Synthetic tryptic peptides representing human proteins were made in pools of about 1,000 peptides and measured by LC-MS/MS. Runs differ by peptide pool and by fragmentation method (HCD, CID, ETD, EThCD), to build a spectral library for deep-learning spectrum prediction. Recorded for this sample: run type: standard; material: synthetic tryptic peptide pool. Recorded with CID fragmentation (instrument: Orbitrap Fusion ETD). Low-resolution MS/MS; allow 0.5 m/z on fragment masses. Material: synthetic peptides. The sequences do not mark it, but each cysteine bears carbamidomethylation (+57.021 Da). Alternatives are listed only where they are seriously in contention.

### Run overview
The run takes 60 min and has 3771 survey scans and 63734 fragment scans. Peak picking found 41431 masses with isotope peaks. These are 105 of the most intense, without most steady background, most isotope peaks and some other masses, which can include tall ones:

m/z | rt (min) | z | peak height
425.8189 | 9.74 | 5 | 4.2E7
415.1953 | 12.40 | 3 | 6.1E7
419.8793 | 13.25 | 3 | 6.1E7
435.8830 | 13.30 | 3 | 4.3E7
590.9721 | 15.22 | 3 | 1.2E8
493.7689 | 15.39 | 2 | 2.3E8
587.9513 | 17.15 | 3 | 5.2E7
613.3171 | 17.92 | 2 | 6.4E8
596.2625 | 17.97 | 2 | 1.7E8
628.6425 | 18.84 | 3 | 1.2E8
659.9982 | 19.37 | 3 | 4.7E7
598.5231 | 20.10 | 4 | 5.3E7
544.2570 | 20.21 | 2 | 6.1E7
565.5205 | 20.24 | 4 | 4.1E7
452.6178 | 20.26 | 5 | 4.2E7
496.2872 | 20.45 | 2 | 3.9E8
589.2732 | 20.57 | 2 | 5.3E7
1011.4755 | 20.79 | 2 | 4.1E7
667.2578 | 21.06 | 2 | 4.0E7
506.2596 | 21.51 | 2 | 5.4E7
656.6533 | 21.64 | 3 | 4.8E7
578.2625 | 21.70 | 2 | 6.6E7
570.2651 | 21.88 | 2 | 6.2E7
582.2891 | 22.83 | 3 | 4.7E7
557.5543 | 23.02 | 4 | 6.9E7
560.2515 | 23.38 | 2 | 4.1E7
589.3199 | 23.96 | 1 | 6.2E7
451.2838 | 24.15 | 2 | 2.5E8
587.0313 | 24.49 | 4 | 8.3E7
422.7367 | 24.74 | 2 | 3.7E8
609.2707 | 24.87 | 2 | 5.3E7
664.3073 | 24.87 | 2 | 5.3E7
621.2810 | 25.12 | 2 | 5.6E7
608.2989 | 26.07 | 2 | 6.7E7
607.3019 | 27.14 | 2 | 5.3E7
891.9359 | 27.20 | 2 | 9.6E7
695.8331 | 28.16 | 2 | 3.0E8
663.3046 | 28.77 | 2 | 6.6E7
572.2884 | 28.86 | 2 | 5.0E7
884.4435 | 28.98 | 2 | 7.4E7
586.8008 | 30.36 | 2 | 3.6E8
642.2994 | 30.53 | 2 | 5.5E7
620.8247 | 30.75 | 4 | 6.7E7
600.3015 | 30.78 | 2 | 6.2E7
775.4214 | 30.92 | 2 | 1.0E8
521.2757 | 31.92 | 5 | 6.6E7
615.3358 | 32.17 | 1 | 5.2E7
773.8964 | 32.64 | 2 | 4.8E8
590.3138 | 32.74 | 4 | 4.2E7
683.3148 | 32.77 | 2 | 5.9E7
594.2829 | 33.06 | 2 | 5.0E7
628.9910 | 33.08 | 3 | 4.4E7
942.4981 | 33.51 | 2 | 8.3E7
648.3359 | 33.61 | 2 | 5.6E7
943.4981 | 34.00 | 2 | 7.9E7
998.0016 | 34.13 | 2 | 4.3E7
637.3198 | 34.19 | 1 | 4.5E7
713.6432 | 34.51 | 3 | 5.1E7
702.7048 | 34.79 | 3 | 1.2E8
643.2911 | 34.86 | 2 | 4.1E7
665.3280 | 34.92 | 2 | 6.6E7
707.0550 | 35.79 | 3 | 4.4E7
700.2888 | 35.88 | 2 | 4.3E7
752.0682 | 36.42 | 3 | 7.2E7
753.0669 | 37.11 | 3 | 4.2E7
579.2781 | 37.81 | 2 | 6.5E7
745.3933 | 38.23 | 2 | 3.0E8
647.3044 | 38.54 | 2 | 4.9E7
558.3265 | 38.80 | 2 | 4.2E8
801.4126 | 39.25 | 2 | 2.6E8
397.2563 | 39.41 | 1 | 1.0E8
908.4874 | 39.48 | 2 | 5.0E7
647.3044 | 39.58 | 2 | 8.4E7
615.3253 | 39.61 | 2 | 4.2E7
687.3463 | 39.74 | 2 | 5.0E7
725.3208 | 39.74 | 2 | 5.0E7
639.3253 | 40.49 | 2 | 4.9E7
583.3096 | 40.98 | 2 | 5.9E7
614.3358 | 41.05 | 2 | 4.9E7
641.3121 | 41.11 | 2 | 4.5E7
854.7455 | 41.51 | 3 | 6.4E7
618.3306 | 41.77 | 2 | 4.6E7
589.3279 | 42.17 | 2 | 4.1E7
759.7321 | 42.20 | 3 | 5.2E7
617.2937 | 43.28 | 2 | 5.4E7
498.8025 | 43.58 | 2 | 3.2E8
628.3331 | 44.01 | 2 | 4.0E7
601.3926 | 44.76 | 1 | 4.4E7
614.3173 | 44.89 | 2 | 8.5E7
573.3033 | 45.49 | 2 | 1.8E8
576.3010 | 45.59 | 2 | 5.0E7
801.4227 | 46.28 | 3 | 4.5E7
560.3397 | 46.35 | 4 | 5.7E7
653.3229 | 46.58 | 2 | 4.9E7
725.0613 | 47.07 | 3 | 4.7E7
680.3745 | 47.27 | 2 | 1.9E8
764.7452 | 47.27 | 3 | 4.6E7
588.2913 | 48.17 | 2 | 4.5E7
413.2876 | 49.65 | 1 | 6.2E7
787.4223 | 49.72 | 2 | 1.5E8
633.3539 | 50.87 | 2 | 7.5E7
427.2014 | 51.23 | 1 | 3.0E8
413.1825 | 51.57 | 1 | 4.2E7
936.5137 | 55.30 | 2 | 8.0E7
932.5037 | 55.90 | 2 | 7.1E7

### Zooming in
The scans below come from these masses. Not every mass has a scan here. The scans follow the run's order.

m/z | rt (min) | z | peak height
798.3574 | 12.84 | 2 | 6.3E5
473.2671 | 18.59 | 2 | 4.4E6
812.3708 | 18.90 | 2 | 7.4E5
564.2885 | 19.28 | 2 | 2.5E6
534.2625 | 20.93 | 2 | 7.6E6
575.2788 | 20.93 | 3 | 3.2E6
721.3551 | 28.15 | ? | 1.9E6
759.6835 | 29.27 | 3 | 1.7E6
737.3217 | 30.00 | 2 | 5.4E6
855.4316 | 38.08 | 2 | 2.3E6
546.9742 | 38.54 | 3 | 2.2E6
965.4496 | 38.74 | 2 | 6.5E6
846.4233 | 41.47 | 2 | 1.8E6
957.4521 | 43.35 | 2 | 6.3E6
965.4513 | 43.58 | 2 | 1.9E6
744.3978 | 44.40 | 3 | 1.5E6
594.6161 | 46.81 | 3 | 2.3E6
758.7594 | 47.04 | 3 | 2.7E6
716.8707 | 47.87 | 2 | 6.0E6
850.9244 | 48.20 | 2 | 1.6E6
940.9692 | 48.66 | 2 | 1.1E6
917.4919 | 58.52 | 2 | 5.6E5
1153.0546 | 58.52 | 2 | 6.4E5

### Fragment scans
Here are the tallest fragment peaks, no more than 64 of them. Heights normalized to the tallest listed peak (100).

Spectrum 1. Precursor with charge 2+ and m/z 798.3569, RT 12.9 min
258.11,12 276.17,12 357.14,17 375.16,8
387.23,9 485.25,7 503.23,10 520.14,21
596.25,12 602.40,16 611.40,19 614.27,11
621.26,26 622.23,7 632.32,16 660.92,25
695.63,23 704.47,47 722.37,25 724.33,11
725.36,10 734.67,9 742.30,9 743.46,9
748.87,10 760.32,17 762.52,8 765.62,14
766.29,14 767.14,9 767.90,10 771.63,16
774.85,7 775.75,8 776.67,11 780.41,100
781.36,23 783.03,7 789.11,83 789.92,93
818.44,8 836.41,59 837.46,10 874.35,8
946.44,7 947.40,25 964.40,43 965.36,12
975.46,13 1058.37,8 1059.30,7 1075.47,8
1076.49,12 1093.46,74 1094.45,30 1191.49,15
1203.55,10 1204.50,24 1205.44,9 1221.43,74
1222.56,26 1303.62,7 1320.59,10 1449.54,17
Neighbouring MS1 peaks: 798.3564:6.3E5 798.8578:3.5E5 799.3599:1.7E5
Peak annotations: 520.14 = y4, 621.26 = y5 +T, 722.37 = y6 +T, 836.41 = y7 +N, 964.40 = y8 +Q, 1093.46 = y9 +E, 1221.43 = y10 +Q, 611.40 = y10^2+, 660.92 = y11^2+ +V, 704.47 = y12^2+ +S, 375.16 = b4, 503.23 = b5 +Q, 632.32 = b6 +E, 760.32 = b7 +Q, 874.35 = b8 +N, 975.46 = b9 +T, 1076.49 = b10 +T, 1191.49 = b11 +D, 1449.54 = b13 +EE, 387.23 = y3-18, 818.44 = y7-18, 946.44 = y8-18, 1075.47 = y9-18, 1204.50 = y10-17, 602.40 = y10-18^2+, 357.14 = b4-18, 485.25 = b5-18, 614.27 = b6-18, 742.30 = b7-18, 1058.37 = b10-18, 258.11 = b3-18 or y2-18, 276.17 = y2 or b3, 947.40 = y8-17 or a9, 1320.59 = y11 or b12, 789.11 = precursor-18^2+, 622.23 = y5 isotope, 837.46 = y7 isotope, 965.36 = y8 isotope, 1094.45 = y9 isotope, 1205.44 = y10-17 isotope, 1222.56 = y10 isotope
Peptide matches:
  STSVQEQNTTDEEK (99%)

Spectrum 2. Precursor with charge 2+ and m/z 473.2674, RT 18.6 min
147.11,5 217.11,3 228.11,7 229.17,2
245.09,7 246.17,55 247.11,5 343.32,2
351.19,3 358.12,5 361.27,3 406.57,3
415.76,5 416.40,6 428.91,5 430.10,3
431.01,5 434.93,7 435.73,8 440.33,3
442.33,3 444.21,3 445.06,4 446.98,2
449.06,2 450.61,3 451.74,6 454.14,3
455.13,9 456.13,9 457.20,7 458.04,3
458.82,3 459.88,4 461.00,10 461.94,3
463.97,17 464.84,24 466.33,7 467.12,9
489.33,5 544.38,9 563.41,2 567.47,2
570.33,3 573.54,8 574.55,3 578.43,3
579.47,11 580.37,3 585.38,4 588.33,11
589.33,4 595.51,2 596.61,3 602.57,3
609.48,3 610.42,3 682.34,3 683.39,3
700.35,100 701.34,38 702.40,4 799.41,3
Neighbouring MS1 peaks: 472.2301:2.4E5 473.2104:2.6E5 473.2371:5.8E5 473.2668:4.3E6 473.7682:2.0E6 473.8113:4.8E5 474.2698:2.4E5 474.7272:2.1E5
Peak annotations: 147.11 = y1 +K, 246.17 = y2 +V, 361.27 = y3 +D, 489.33 = y4 +K, 588.33 = y5 +V, 245.09 = b2 +DE, 358.12 = b3 +I, 585.38 = b5 +VK, 700.35 = b6 +D, 799.41 = b7 +V, 570.33 = y5-18, 682.34 = b6-18, 217.11 = a2, 589.33 = y5 isotope
Peptide matches:
  DEIVKDVK (99%)

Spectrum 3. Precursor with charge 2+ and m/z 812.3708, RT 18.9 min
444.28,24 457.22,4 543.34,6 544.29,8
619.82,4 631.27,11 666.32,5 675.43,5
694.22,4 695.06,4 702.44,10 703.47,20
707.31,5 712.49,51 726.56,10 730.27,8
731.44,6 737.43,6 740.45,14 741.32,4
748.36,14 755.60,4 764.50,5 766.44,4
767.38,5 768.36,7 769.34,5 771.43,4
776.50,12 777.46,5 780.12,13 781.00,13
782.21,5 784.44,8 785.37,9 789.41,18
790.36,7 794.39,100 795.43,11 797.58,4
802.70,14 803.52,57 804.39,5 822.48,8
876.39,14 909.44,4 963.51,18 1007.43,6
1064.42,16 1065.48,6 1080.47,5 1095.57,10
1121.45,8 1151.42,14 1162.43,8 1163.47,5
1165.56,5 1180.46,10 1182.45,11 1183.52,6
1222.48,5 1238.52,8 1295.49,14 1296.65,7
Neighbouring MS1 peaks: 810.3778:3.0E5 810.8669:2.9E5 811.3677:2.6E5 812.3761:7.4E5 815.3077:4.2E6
Peak annotations: 457.22 = y4, 544.29 = y5 +S, 631.27 = y6 +S, 702.44 = y7 +A, 789.41 = y8 +S, 876.39 = y9 +S, 963.51 = y10 +S, 1064.42 = y11 +T, 1151.42 = y12 +S, 1238.52 = y13 +S, 619.82 = y13^2+, 1295.49 = y14 +G, 712.49 = y15^2+ +Q, 748.36 = b8, 1080.47 = b12, 771.43 = y8-18, 703.47 = y15-18^2+, 543.34 = b6-17, 730.27 = b8-18, 803.52 = precursor-18^2+, 790.36 = y8 isotope, 1065.48 = y11 isotope, 1296.65 = y14 isotope
Peptide matches:
  SIQGSSTSSSASSTLSH (90%)

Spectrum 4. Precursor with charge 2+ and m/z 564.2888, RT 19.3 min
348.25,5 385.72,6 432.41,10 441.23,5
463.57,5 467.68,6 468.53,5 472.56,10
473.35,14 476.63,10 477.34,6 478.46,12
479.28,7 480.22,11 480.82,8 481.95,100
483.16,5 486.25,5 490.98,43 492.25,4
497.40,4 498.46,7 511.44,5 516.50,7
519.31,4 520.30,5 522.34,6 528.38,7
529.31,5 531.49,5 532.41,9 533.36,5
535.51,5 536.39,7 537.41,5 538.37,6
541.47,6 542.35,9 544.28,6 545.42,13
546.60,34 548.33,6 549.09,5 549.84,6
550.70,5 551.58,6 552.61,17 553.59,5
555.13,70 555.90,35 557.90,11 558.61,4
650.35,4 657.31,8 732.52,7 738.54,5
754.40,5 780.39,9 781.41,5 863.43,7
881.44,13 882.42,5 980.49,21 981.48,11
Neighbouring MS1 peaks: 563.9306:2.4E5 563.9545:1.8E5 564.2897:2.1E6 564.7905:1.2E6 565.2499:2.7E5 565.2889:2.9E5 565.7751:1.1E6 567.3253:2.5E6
Peak annotations: 348.25 = y3 +TVE, 650.35 = y6 +SSQ, 478.46 = b4, 780.39 = b7 +SSQ, 881.44 = b8 +T, 980.49 = b9 +V, 490.98 = b9^2+, 548.33 = b5-17, 863.43 = b8-18, 555.13 = precursor-18^2+, 781.41 = b7 isotope, 882.42 = b8 isotope, 981.48 = b9 isotope
Peptide matches:
  VHIQSSQTVE (99%)

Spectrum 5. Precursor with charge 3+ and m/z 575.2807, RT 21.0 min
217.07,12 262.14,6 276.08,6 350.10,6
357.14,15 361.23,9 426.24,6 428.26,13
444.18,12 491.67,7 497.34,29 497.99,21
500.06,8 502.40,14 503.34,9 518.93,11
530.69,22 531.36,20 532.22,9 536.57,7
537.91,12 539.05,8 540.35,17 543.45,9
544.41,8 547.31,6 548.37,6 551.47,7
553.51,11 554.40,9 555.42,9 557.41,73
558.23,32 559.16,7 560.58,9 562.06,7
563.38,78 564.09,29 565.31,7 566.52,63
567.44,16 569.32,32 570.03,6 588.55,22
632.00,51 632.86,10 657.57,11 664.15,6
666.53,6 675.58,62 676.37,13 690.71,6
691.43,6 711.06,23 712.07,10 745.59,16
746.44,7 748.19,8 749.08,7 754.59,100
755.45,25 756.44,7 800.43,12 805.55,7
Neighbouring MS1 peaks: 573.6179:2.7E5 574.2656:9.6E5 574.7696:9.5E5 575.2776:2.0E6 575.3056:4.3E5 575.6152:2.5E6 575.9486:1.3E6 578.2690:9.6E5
Peak annotations: 262.14 = y2 +SR, 502.40 = y9^2+, 530.69 = y10^2+ +G, 588.55 = y11^2+ +D, 632.00 = y12^2+ +S, 675.58 = y13^2+ +S, 711.06 = y14^2+ +A, 754.59 = y15^2+ +S, 217.07 = b2 +ES, 664.15 = b7, 361.23 = b8^2+ +G, 555.42 = y5-18, 357.14 = b4-18, 444.18 = b5-18, 276.08 = a3, 569.32 = precursor-18^3+
Peptide matches:
  ESSASSDGPHPVITPSR (99%)

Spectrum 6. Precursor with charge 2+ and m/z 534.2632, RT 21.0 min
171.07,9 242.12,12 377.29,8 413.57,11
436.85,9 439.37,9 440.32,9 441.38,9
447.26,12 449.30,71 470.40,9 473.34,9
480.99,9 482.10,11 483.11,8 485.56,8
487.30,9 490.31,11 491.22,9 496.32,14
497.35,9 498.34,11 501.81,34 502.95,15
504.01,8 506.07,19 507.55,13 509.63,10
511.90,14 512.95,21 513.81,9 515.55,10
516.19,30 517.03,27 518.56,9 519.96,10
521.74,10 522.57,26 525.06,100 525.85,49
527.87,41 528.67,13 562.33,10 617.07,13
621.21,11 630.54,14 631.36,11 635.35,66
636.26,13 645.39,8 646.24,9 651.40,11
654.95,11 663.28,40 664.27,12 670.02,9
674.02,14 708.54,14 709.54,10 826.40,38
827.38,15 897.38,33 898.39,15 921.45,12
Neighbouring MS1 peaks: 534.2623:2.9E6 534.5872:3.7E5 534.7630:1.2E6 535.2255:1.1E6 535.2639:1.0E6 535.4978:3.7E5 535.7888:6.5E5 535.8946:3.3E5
Peak annotations: 447.26 = y3 +YHK, 562.33 = y4 +D, 663.28 = y5 +T, 826.40 = y6 +Y, 897.38 = y7 +A, 449.30 = y7^2+, 171.07 = b2 +GL, 242.12 = b3 +A, 621.21 = b6 +YTD, 921.45 = b8 +YH, 506.07 = b5 or y8^2+, 525.06 = precursor-18^2+, 664.27 = y5 isotope, 827.38 = y6 isotope, 898.39 = y7 isotope
Peptide matches:
  GLAYTDYHK (99%)

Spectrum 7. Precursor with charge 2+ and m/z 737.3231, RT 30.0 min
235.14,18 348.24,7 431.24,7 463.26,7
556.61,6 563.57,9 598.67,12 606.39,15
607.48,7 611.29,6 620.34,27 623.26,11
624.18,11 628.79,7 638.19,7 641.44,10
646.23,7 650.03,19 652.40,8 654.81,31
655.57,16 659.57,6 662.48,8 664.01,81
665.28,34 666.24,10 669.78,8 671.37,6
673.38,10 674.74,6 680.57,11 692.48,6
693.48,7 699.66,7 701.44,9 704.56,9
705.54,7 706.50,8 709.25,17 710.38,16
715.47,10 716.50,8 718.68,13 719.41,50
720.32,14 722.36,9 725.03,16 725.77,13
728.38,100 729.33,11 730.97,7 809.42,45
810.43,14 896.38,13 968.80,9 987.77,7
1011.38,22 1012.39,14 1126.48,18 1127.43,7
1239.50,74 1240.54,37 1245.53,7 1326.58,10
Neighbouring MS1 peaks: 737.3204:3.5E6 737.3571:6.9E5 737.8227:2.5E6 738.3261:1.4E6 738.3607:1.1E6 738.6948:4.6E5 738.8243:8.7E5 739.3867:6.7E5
Peak annotations: 235.14 = y2 +SE, 348.24 = y3 +L, 463.26 = y4 +D, 665.28 = y6 +SD, 1245.53 = y11, 623.26 = y11^2+, 809.42 = b7, 896.38 = b8 +S, 1011.38 = b9 +D, 1126.48 = b10 +D, 1239.50 = b11 +L, 620.34 = b11^2+, 1326.58 = b12 +S, 664.01 = b12^2+, 728.38 = precursor-18^2+, 666.24 = y6 isotope, 810.43 = b7 isotope, 1127.43 = b10 isotope, 1240.54 = b11 isotope
Peptide matches:
  DLDTHQVSDDLSE (99%)

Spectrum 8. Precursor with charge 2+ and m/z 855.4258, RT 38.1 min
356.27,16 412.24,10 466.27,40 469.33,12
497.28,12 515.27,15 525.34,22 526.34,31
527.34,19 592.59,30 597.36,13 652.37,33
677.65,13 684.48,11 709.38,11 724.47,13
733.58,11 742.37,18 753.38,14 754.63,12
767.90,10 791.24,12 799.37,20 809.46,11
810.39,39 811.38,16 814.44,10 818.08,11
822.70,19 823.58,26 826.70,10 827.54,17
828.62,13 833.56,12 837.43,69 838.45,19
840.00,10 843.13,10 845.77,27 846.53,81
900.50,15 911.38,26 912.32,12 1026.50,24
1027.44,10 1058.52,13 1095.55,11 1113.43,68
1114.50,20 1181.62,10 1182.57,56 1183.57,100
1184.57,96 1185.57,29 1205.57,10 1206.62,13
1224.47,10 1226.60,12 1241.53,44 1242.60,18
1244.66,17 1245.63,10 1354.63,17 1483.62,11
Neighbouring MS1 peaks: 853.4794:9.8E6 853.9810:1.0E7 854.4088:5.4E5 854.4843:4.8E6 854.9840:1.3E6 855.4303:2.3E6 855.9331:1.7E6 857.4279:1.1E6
Peak annotations: 466.27 = y3 +YQR, 652.37 = y4 +W, 753.38 = y5 +T, 810.39 = y6 +G, 911.38 = y7 +T, 1026.50 = y8 +D, 1113.43 = y9 +S, 1241.53 = y10 +Q, 1354.63 = y11 +I, 1483.62 = y12 +E, 742.37 = y12^2+, 356.27 = b3 +LIE, 469.33 = b4 +I, 597.36 = b5 +Q, 684.48 = b6 +S, 799.37 = b7 +D, 900.50 = b8 +T, 1058.52 = b10 +GT, 1244.66 = b11 +W, 1224.47 = y10-17, 1226.60 = b11-18, 846.53 = precursor-18^2+, 811.38 = y6 isotope, 912.32 = y7 isotope, 1027.44 = y8 isotope, 1114.50 = y9 isotope, 1242.60 = y10 isotope, 1245.63 = b11 isotope
Peptide matches:
  LIEIQSDTGTWYQR (99%)

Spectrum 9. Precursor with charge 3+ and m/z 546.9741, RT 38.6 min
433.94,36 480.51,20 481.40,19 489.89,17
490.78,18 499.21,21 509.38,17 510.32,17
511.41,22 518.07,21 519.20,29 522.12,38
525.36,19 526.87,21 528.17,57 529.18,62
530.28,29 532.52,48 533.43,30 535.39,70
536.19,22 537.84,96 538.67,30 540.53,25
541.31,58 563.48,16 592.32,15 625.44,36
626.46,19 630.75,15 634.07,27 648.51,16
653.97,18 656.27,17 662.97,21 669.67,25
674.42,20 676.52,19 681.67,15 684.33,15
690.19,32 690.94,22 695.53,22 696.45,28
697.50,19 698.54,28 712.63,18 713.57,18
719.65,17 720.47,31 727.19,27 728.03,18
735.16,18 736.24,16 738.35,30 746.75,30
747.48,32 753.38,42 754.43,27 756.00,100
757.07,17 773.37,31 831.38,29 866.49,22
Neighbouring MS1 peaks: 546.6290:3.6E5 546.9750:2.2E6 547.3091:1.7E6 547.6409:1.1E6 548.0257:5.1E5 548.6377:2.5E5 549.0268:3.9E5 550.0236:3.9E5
Peak annotations: 625.44 = y5, 753.38 = y6 +Q, 866.49 = y7 +L, 433.94 = y7^2+, 526.87 = y9^2+ +SV, 698.54 = y12^2+ +EIT, 756.00 = y13^2+ +D, 674.42 = b6, 773.37 = b7 +V, 690.19 = b12^2+, 746.75 = b13^2+ +I, 634.07 = y11^2+ or b11^2+, 541.31 = precursor-18^3+, 626.46 = y5 isotope
Peptide matches:
  KDEITSVLQDHLIK (99%)

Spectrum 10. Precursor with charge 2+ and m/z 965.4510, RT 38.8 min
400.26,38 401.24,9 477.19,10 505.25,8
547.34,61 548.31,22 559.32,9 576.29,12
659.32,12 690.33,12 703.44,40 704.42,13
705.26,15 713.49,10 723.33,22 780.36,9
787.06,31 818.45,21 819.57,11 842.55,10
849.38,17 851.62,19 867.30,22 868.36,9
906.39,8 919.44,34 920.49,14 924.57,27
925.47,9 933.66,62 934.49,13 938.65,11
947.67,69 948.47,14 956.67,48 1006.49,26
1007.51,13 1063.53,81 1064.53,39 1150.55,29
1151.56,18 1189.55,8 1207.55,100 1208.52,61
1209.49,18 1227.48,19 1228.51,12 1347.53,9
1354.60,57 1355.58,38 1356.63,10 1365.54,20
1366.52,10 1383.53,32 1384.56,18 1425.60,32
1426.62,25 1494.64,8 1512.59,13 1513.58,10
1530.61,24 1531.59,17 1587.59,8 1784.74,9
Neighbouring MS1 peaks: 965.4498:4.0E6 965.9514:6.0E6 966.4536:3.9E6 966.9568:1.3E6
Peak annotations: 400.26 = y4, 547.34 = y5 +F, 703.44 = y7 +GV, 818.45 = y8 +D, 919.44 = y9 +T, 1006.49 = y10 +S, 1063.53 = y11 +G, 1150.55 = y12 +S, 1207.55 = y13 +G, 1354.60 = y14 +M(ox), 1425.60 = y15 +A, 713.49 = y15^2+, 787.06 = y16^2+ +F, 851.62 = y17^2+ +E, 505.25 = b4, 576.29 = b5 +A, 723.33 = b6 +M(ox), 780.36 = b7 +G, 867.30 = b8 +S, 1227.48 = b12, 1383.53 = b14 +GV, 1530.61 = b15 +F, 1587.59 = b16 +G, 1189.55 = y13-18, 842.55 = y17-18^2+, 705.26 = b6-18, 849.38 = b8-18, 906.39 = b9-18, 1365.54 = b14-18, 1512.59 = b15-18, 477.19 = a4, 956.67 = precursor-18^2+, 401.24 = y4 isotope, 548.31 = y5 isotope, 704.42 = y7 isotope, 819.57 = y8 isotope, 868.36 = b8 isotope, 920.49 = y9 isotope, 1007.51 = y10 isotope, 1064.53 = y11 isotope, 1151.56 = y12 isotope, 1208.52 = y13 isotope, 1228.51 = b12 isotope, 1355.58 = y14 isotope, 1366.52 = b14-18 isotope, 1384.56 = b14 isotope, 1426.62 = y15 isotope, 1513.58 = b15-18 isotope, 1531.59 = b15 isotope
Peptide matches:
  LDEFAM(ox)GSGSTDGVFGPVK (99%)

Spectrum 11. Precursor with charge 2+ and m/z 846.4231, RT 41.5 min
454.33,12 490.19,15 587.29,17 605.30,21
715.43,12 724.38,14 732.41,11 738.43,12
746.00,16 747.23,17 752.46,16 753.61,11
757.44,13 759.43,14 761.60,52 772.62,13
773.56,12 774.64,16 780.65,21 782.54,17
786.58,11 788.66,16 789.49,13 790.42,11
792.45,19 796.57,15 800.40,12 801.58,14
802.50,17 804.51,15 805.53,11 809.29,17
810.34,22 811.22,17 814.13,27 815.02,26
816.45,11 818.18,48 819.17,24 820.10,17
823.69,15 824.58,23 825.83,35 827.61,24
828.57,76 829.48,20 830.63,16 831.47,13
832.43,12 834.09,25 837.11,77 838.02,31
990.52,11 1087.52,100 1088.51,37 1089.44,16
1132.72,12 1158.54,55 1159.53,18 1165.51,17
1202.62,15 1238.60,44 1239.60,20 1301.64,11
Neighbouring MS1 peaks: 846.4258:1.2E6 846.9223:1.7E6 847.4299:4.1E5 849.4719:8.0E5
Peak annotations: 490.19 = y4, 990.52 = y8, 1087.52 = y9 +P, 1158.54 = y10 +A, 761.60 = y13^2+ +FSE, 605.30 = b6, 816.45 = b8 +PN, 1202.62 = b11 +SWI, 1301.64 = b12 +V, 587.29 = b6-18, 837.11 = precursor-18^2+, 1088.51 = y9 isotope, 1159.53 = y10 isotope
Peptide matches:
  AVFSEAPNSWIVEDK (90%)

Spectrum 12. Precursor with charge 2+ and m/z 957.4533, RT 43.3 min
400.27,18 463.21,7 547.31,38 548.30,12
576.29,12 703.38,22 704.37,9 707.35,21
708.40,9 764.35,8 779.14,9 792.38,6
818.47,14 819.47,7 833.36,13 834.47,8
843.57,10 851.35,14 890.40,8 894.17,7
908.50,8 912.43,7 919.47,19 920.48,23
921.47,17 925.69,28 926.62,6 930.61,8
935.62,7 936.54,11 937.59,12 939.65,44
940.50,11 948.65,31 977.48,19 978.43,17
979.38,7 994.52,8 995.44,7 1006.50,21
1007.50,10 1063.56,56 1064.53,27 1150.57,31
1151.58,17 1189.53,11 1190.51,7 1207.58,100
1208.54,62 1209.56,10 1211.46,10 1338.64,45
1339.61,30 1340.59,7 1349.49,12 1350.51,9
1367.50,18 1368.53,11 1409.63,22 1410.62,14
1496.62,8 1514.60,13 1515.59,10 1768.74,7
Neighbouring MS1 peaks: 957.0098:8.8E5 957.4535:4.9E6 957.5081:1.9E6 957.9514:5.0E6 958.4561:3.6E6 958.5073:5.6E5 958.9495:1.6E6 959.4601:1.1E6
Relative to scan 10, this peptide measures about 16.00 Da lighter. The peaks in common include scan 10's y5, y7, y8, y9, y10, y11, y12 and y13. Shifted by that mass: scan 10's b6 to 707.35, b7 to 764.35, b8 to 851.35, b12 to 1211.46, b14 to 1367.50.
Peak annotations: 400.27 = y4, 547.31 = y5 +F, 703.38 = y7 +GV, 818.47 = y8 +D, 919.47 = y9 +T, 1006.50 = y10 +S, 1063.56 = y11 +G, 1150.57 = y12 +S, 1207.58 = y13 +G, 1338.64 = y14 +M, 1409.63 = y15 +A, 779.14 = y16^2+ +F, 843.57 = y17^2+ +E, 576.29 = b5, 707.35 = b6 +M, 764.35 = b7 +G, 851.35 = b8 +S, 908.50 = b9 +G, 995.44 = b10 +S, 1211.46 = b12 +TD, 1367.50 = b14 +GV, 1514.60 = b15 +F, 1189.53 = y13-18, 833.36 = b8-18, 890.40 = b9-18, 977.48 = b10-18, 1349.49 = b14-18, 1496.62 = b15-18, 948.65 = precursor-18^2+, 704.37 = y7 isotope, 708.40 = b6 isotope, 819.47 = y8 isotope, 834.47 = b8-18 isotope, 1007.50 = y10 isotope, 1064.53 = y11 isotope, 1151.58 = y12 isotope, 1208.54 = y13 isotope, 1339.61 = y14 isotope, 1350.51 = b14-18 isotope, 1368.53 = b14 isotope, 1410.62 = y15 isotope, 1515.59 = b15 isotope
Peptide matches:
  LDEFAMGSGSTDGVFGPVK (99%)

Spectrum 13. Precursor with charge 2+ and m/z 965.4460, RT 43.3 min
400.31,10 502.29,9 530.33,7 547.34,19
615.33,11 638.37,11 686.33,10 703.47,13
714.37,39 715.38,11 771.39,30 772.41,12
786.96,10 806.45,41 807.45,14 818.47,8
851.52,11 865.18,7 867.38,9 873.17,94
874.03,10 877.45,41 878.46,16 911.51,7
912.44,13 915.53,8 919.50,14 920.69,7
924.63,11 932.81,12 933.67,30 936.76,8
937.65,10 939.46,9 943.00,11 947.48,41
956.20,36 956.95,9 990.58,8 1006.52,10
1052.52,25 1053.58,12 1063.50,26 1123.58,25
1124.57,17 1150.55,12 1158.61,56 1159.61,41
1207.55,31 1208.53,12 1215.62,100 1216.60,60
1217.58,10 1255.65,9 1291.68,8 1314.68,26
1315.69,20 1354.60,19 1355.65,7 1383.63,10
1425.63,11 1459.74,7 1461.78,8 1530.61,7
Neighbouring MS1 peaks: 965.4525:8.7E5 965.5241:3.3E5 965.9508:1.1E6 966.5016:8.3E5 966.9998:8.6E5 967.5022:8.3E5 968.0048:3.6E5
The same precursor as scan 10, but 5 min later. Recurring here: scan 10's y10, y11, y12, y13, y14, y15, y16^2+ and y17^2+.
Peak annotations: 400.31 = y4, 547.34 = y5 +F, 703.47 = y7 +GV, 818.47 = y8 +D, 919.50 = y9 +T, 1006.52 = y10 +S, 1063.50 = y11 +G, 1150.55 = y12 +S, 1207.55 = y13 +G, 1354.60 = y14 +M(ox), 1425.63 = y15 +A, 786.96 = y16^2+ +F, 851.52 = y17^2+ +E, 867.38 = b8, 1383.63 = b14, 1530.61 = b15 +F, 530.33 = y5-17, 686.33 = y7-17, 956.20 = precursor-18^2+, 920.69 = y9 isotope, 1208.53 = y13 isotope, 1355.65 = y14 isotope
Peptide matches:
  LDEFAM(ox)GSGSTDGVFGPVK (99%)

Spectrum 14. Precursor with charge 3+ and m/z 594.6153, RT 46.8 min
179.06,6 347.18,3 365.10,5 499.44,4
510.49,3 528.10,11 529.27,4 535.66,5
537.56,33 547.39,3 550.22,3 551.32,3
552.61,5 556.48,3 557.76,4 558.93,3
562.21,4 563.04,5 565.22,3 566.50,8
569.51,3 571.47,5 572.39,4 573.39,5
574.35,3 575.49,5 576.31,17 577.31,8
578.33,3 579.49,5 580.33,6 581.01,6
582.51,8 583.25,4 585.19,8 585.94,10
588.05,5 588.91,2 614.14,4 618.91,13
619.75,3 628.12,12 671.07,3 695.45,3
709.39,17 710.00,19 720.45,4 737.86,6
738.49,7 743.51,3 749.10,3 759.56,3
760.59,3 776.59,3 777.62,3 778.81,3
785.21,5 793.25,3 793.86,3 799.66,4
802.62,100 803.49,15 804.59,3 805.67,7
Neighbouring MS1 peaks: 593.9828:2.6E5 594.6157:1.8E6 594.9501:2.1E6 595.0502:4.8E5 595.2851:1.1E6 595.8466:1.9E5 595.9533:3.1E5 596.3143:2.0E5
Peak annotations: 179.06 = y1 +C, 365.10 = y3 +GE, 528.10 = y4 +Y, 785.21 = y7 +GSI, 628.12 = b11^2+, 709.39 = b12^2+ +Y, 802.62 = b14^2+ +GE, 618.91 = b11-18^2+, 529.27 = y4 isotope
Peptide matches:
  THTFHFLLGSIYGEC (90%)

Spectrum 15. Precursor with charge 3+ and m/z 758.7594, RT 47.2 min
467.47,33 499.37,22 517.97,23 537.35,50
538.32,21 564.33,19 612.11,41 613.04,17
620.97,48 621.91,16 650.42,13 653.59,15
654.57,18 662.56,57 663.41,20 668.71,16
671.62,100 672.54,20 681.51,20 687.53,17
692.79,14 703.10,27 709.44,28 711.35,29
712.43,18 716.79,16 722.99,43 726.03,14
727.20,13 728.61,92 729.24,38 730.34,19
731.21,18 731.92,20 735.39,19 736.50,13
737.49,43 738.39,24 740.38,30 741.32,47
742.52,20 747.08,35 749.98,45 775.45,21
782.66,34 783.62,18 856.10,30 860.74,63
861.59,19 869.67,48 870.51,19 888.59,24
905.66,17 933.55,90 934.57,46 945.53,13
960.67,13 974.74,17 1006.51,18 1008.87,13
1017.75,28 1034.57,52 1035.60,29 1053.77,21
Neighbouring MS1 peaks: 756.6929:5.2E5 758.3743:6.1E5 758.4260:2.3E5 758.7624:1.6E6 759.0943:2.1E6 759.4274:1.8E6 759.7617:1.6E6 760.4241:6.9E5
Peak annotations: 537.35 = y5, 650.42 = y6 +L, 737.49 = y7 +S, 933.55 = y9 +PV, 467.47 = y9^2+, 1034.57 = y10 +T, 517.97 = y10^2+, 564.33 = b10^2+, 620.97 = b11^2+ +L, 671.62 = b12^2+ +T, 869.67 = b16^2+, 538.32 = y5 isotope, 738.39 = y7 isotope, 934.57 = y9 isotope, 1035.60 = y10 isotope
Peptide matches:
  SQHLSNVLM(ox)TLTPVSLPPPVK (90%)

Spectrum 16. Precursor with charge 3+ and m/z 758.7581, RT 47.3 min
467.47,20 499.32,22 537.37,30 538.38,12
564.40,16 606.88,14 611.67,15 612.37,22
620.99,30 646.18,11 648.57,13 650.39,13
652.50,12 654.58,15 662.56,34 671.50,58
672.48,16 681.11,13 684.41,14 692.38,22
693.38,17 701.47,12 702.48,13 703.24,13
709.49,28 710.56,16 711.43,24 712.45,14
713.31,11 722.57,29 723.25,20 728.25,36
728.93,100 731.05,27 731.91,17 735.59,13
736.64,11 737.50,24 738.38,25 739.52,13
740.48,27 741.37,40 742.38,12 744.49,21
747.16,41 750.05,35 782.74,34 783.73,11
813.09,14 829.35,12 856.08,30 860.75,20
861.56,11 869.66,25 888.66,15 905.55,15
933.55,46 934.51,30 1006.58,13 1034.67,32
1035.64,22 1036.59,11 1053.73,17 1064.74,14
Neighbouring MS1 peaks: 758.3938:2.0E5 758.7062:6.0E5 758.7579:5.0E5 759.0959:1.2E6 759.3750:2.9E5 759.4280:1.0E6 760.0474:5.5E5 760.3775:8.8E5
Same precursor as scan 15 and at about the same time. Shared peaks include scan 15's b11^2+, b12^2+, b16^2+, y5, y6, y7, y9 and y10.
Peak annotations: 537.37 = y5, 650.39 = y6 +L, 737.50 = y7 +S, 933.55 = y9 +PV, 1034.67 = y10 +T, 564.40 = b10^2+, 620.99 = b11^2+ +L, 671.50 = b12^2+ +T, 813.09 = b15^2+ +PVS, 869.66 = b16^2+ +L, 1064.74 = b20^2+, 662.56 = b12-18^2+, 538.38 = y5 isotope, 934.51 = y9 isotope, 1035.64 = y10 isotope
Peptide matches:
  SQHLSNVLM(ox)TLTPVSLPPPVK (90%)

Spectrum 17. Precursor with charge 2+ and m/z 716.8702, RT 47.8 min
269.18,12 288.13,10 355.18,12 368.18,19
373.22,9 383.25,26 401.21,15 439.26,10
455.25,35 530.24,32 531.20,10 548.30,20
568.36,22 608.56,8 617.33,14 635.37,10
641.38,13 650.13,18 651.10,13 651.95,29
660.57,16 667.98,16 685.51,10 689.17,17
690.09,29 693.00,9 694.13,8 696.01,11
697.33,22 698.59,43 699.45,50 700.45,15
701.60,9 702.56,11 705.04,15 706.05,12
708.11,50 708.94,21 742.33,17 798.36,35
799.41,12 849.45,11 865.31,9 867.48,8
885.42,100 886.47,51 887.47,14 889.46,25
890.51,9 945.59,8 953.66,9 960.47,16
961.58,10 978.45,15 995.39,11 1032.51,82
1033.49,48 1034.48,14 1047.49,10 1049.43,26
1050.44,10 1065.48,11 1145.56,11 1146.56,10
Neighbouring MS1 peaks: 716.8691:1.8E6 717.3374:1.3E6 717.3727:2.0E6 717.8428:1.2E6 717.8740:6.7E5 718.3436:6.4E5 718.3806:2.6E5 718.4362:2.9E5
Peak annotations: 269.18 = y2 +LH, 368.18 = y3 +V, 455.25 = y4 +S, 568.36 = y5 +L, 697.33 = y6 +E, 798.36 = y7 +T, 885.42 = y8 +S, 1032.51 = y9 +F, 1145.56 = y10 +L, 288.13 = b3 +ESA, 401.21 = b4 +L, 548.30 = b5 +F, 635.37 = b6 +S, 865.31 = b8 +TE, 978.45 = b9 +L, 1065.48 = b10 +S, 383.25 = b4-18, 530.24 = b5-18, 617.33 = b6-18, 960.47 = b9-18, 1047.49 = b10-18, 373.22 = a4, 708.11 = precursor-18^2+, 531.20 = b5-18 isotope, 799.41 = y7 isotope, 886.47 = y8 isotope, 961.58 = b9-18 isotope, 1033.49 = y9 isotope
Peptide matches:
  ESALFSTELSVLH (99%)

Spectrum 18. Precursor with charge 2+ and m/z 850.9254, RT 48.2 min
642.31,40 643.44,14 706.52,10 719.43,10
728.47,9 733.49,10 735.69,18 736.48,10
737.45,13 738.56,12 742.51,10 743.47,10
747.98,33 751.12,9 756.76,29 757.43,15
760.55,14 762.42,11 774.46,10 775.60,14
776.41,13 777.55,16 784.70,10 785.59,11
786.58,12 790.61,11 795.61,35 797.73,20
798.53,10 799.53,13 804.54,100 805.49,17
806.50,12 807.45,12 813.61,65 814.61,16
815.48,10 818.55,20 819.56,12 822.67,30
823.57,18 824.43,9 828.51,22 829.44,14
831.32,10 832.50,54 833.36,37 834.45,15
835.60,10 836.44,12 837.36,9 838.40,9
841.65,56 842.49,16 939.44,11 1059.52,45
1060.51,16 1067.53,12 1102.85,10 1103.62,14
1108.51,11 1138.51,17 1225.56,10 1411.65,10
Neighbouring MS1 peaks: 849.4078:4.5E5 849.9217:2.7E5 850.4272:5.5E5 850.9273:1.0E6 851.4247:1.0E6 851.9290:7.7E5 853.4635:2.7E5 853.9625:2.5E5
Peak annotations: 762.42 = y8, 1059.52 = y11 +PLS, 642.31 = b7, 939.44 = b10 +PLS, 1067.53 = b12 +GA, 1138.51 = b13 +A, 1225.56 = b14 +S, 1411.65 = b15 +W, 813.61 = b17^2+ +TL, 841.65 = precursor-18^2+, 643.44 = b7 isotope, 1060.51 = y11 isotope
Peptide matches:
  HASAAGFPLSGAASWTLG (90%)

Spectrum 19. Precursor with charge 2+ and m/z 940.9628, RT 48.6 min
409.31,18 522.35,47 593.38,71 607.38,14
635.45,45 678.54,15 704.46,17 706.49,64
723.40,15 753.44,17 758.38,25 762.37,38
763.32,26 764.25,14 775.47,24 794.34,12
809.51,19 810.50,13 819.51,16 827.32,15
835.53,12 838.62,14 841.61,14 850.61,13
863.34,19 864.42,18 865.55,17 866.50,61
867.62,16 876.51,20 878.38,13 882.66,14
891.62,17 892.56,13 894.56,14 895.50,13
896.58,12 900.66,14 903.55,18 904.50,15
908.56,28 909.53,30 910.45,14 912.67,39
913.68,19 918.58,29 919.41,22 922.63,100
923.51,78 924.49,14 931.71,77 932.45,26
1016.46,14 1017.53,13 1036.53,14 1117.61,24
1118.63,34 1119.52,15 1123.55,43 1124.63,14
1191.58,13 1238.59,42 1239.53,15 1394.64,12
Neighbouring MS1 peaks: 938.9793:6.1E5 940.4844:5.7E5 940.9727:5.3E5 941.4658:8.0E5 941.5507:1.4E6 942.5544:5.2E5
Peak annotations: 1036.53 = y9, 1123.55 = y10 +S, 1238.59 = y11 +D, 1394.64 = y13 +GV, 758.38 = b9, 704.46 = y6-18, 819.51 = y7-17, 827.32 = b10-18, 931.71 = precursor-18^2+, 1124.63 = y10 isotope, 1239.53 = y11 isotope
Peptide matches:
  PGSGTSGVDSLSNFIESVK (90%)

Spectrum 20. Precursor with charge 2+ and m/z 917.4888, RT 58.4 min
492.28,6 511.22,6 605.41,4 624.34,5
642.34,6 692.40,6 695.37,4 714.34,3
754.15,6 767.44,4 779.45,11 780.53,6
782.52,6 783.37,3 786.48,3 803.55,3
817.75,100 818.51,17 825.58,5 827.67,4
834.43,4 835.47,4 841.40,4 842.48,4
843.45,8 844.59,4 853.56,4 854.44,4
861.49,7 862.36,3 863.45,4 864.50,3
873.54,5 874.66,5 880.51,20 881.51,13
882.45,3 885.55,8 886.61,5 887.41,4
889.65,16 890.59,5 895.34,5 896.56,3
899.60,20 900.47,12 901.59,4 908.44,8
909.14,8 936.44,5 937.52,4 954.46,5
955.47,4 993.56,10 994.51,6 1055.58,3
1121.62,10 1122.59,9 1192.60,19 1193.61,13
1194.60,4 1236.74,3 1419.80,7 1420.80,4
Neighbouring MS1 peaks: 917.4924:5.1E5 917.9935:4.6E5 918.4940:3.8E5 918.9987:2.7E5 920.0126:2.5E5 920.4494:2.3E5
Peak annotations: 492.28 = y4, 605.41 = y5 +L, 692.40 = y6 +S, 779.45 = y7 +S, 880.51 = y8 +T, 993.56 = y9 +I, 1121.62 = y10 +Q, 1192.60 = y11 +A, 1419.80 = y14 +GGI, 642.34 = b7, 841.40 = b9 +AQ, 954.46 = b10 +I, 1055.58 = b11 +T, 863.45 = y8-17, 511.22 = b6-18, 624.34 = b7-18, 695.37 = b8-18, 936.44 = b10-18, 908.44 = precursor-18^2+, 780.53 = y7 isotope, 881.51 = y8 isotope, 994.51 = y9 isotope, 1122.59 = y10 isotope, 1193.61 = y11 isotope, 1420.80 = y14 isotope
Peptide matches:
  EGDIGGIAQITSSLFLGR (99%)

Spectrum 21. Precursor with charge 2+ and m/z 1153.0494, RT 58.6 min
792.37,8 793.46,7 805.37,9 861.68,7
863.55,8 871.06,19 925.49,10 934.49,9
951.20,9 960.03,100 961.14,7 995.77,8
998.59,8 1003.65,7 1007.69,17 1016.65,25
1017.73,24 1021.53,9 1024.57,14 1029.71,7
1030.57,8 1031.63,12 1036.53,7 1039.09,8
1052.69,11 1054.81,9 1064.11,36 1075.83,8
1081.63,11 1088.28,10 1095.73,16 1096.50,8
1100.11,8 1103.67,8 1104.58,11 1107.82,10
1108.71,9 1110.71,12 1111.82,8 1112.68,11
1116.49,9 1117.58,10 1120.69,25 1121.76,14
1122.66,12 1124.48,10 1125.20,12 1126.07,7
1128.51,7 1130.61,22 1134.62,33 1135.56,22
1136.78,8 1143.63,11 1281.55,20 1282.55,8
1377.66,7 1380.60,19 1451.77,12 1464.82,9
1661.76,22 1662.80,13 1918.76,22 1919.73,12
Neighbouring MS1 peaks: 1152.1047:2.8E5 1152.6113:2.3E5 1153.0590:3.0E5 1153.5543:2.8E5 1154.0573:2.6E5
Peak annotations: 792.37 = y6, 863.55 = y7 +A, 934.49 = y8 +A, 1081.63 = y9 +F, 1281.55 = y11 +EA, 1380.60 = y12 +V, 1451.77 = y13 +A, 1661.76 = y15 +PL, 1918.76 = y17 +PC, 960.03 = y17^2+, 1016.65 = y18^2+ +I, 925.49 = b9, 1024.57 = b10 +V, 1064.11 = b20^2+, 1007.69 = b19^2+ or y18-18^2+, 1282.55 = y11 isotope, 1662.80 = y15 isotope, 1919.73 = y17 isotope
Peptide matches:
  SGEIPCPLAVEAFAAHLSYIC (99%)

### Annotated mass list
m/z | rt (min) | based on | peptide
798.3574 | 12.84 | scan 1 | STSVQEQNTTDEEK
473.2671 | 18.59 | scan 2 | DEIVKDVK
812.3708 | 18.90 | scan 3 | SIQGSSTSSSASSTLSH
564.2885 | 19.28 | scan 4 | VHIQSSQTVE
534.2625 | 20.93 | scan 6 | GLAYTDYHK
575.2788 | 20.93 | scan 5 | ESSASSDGPHPVITPSR
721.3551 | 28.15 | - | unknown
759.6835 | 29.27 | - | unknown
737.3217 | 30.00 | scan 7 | DLDTHQVSDDLSE
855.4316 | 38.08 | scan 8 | LIEIQSDTGTWYQR
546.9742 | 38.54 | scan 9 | KDEITSVLQDHLIK
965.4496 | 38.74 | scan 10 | LDEFAM(ox)GSGSTDGVFGPVK
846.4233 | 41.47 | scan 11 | AVFSEAPNSWIVEDK
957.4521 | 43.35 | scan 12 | LDEFAMGSGSTDGVFGPVK
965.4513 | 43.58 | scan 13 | LDEFAM(ox)GSGSTDGVFGPVK
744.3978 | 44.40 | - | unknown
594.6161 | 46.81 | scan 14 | THTFHFLLGSIYGEC
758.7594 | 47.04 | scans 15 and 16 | SQHLSNVLM(ox)TLTPVSLPPPVK
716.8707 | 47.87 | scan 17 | ESALFSTELSVLH
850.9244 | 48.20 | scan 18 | HASAAGFPLSGAASWTLG
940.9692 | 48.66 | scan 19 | PGSGTSGVDSLSNFIESVK
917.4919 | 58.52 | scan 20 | EGDIGGIAQITSSLFLGR
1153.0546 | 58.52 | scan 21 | SGEIPCPLAVEAFAAHLSYIC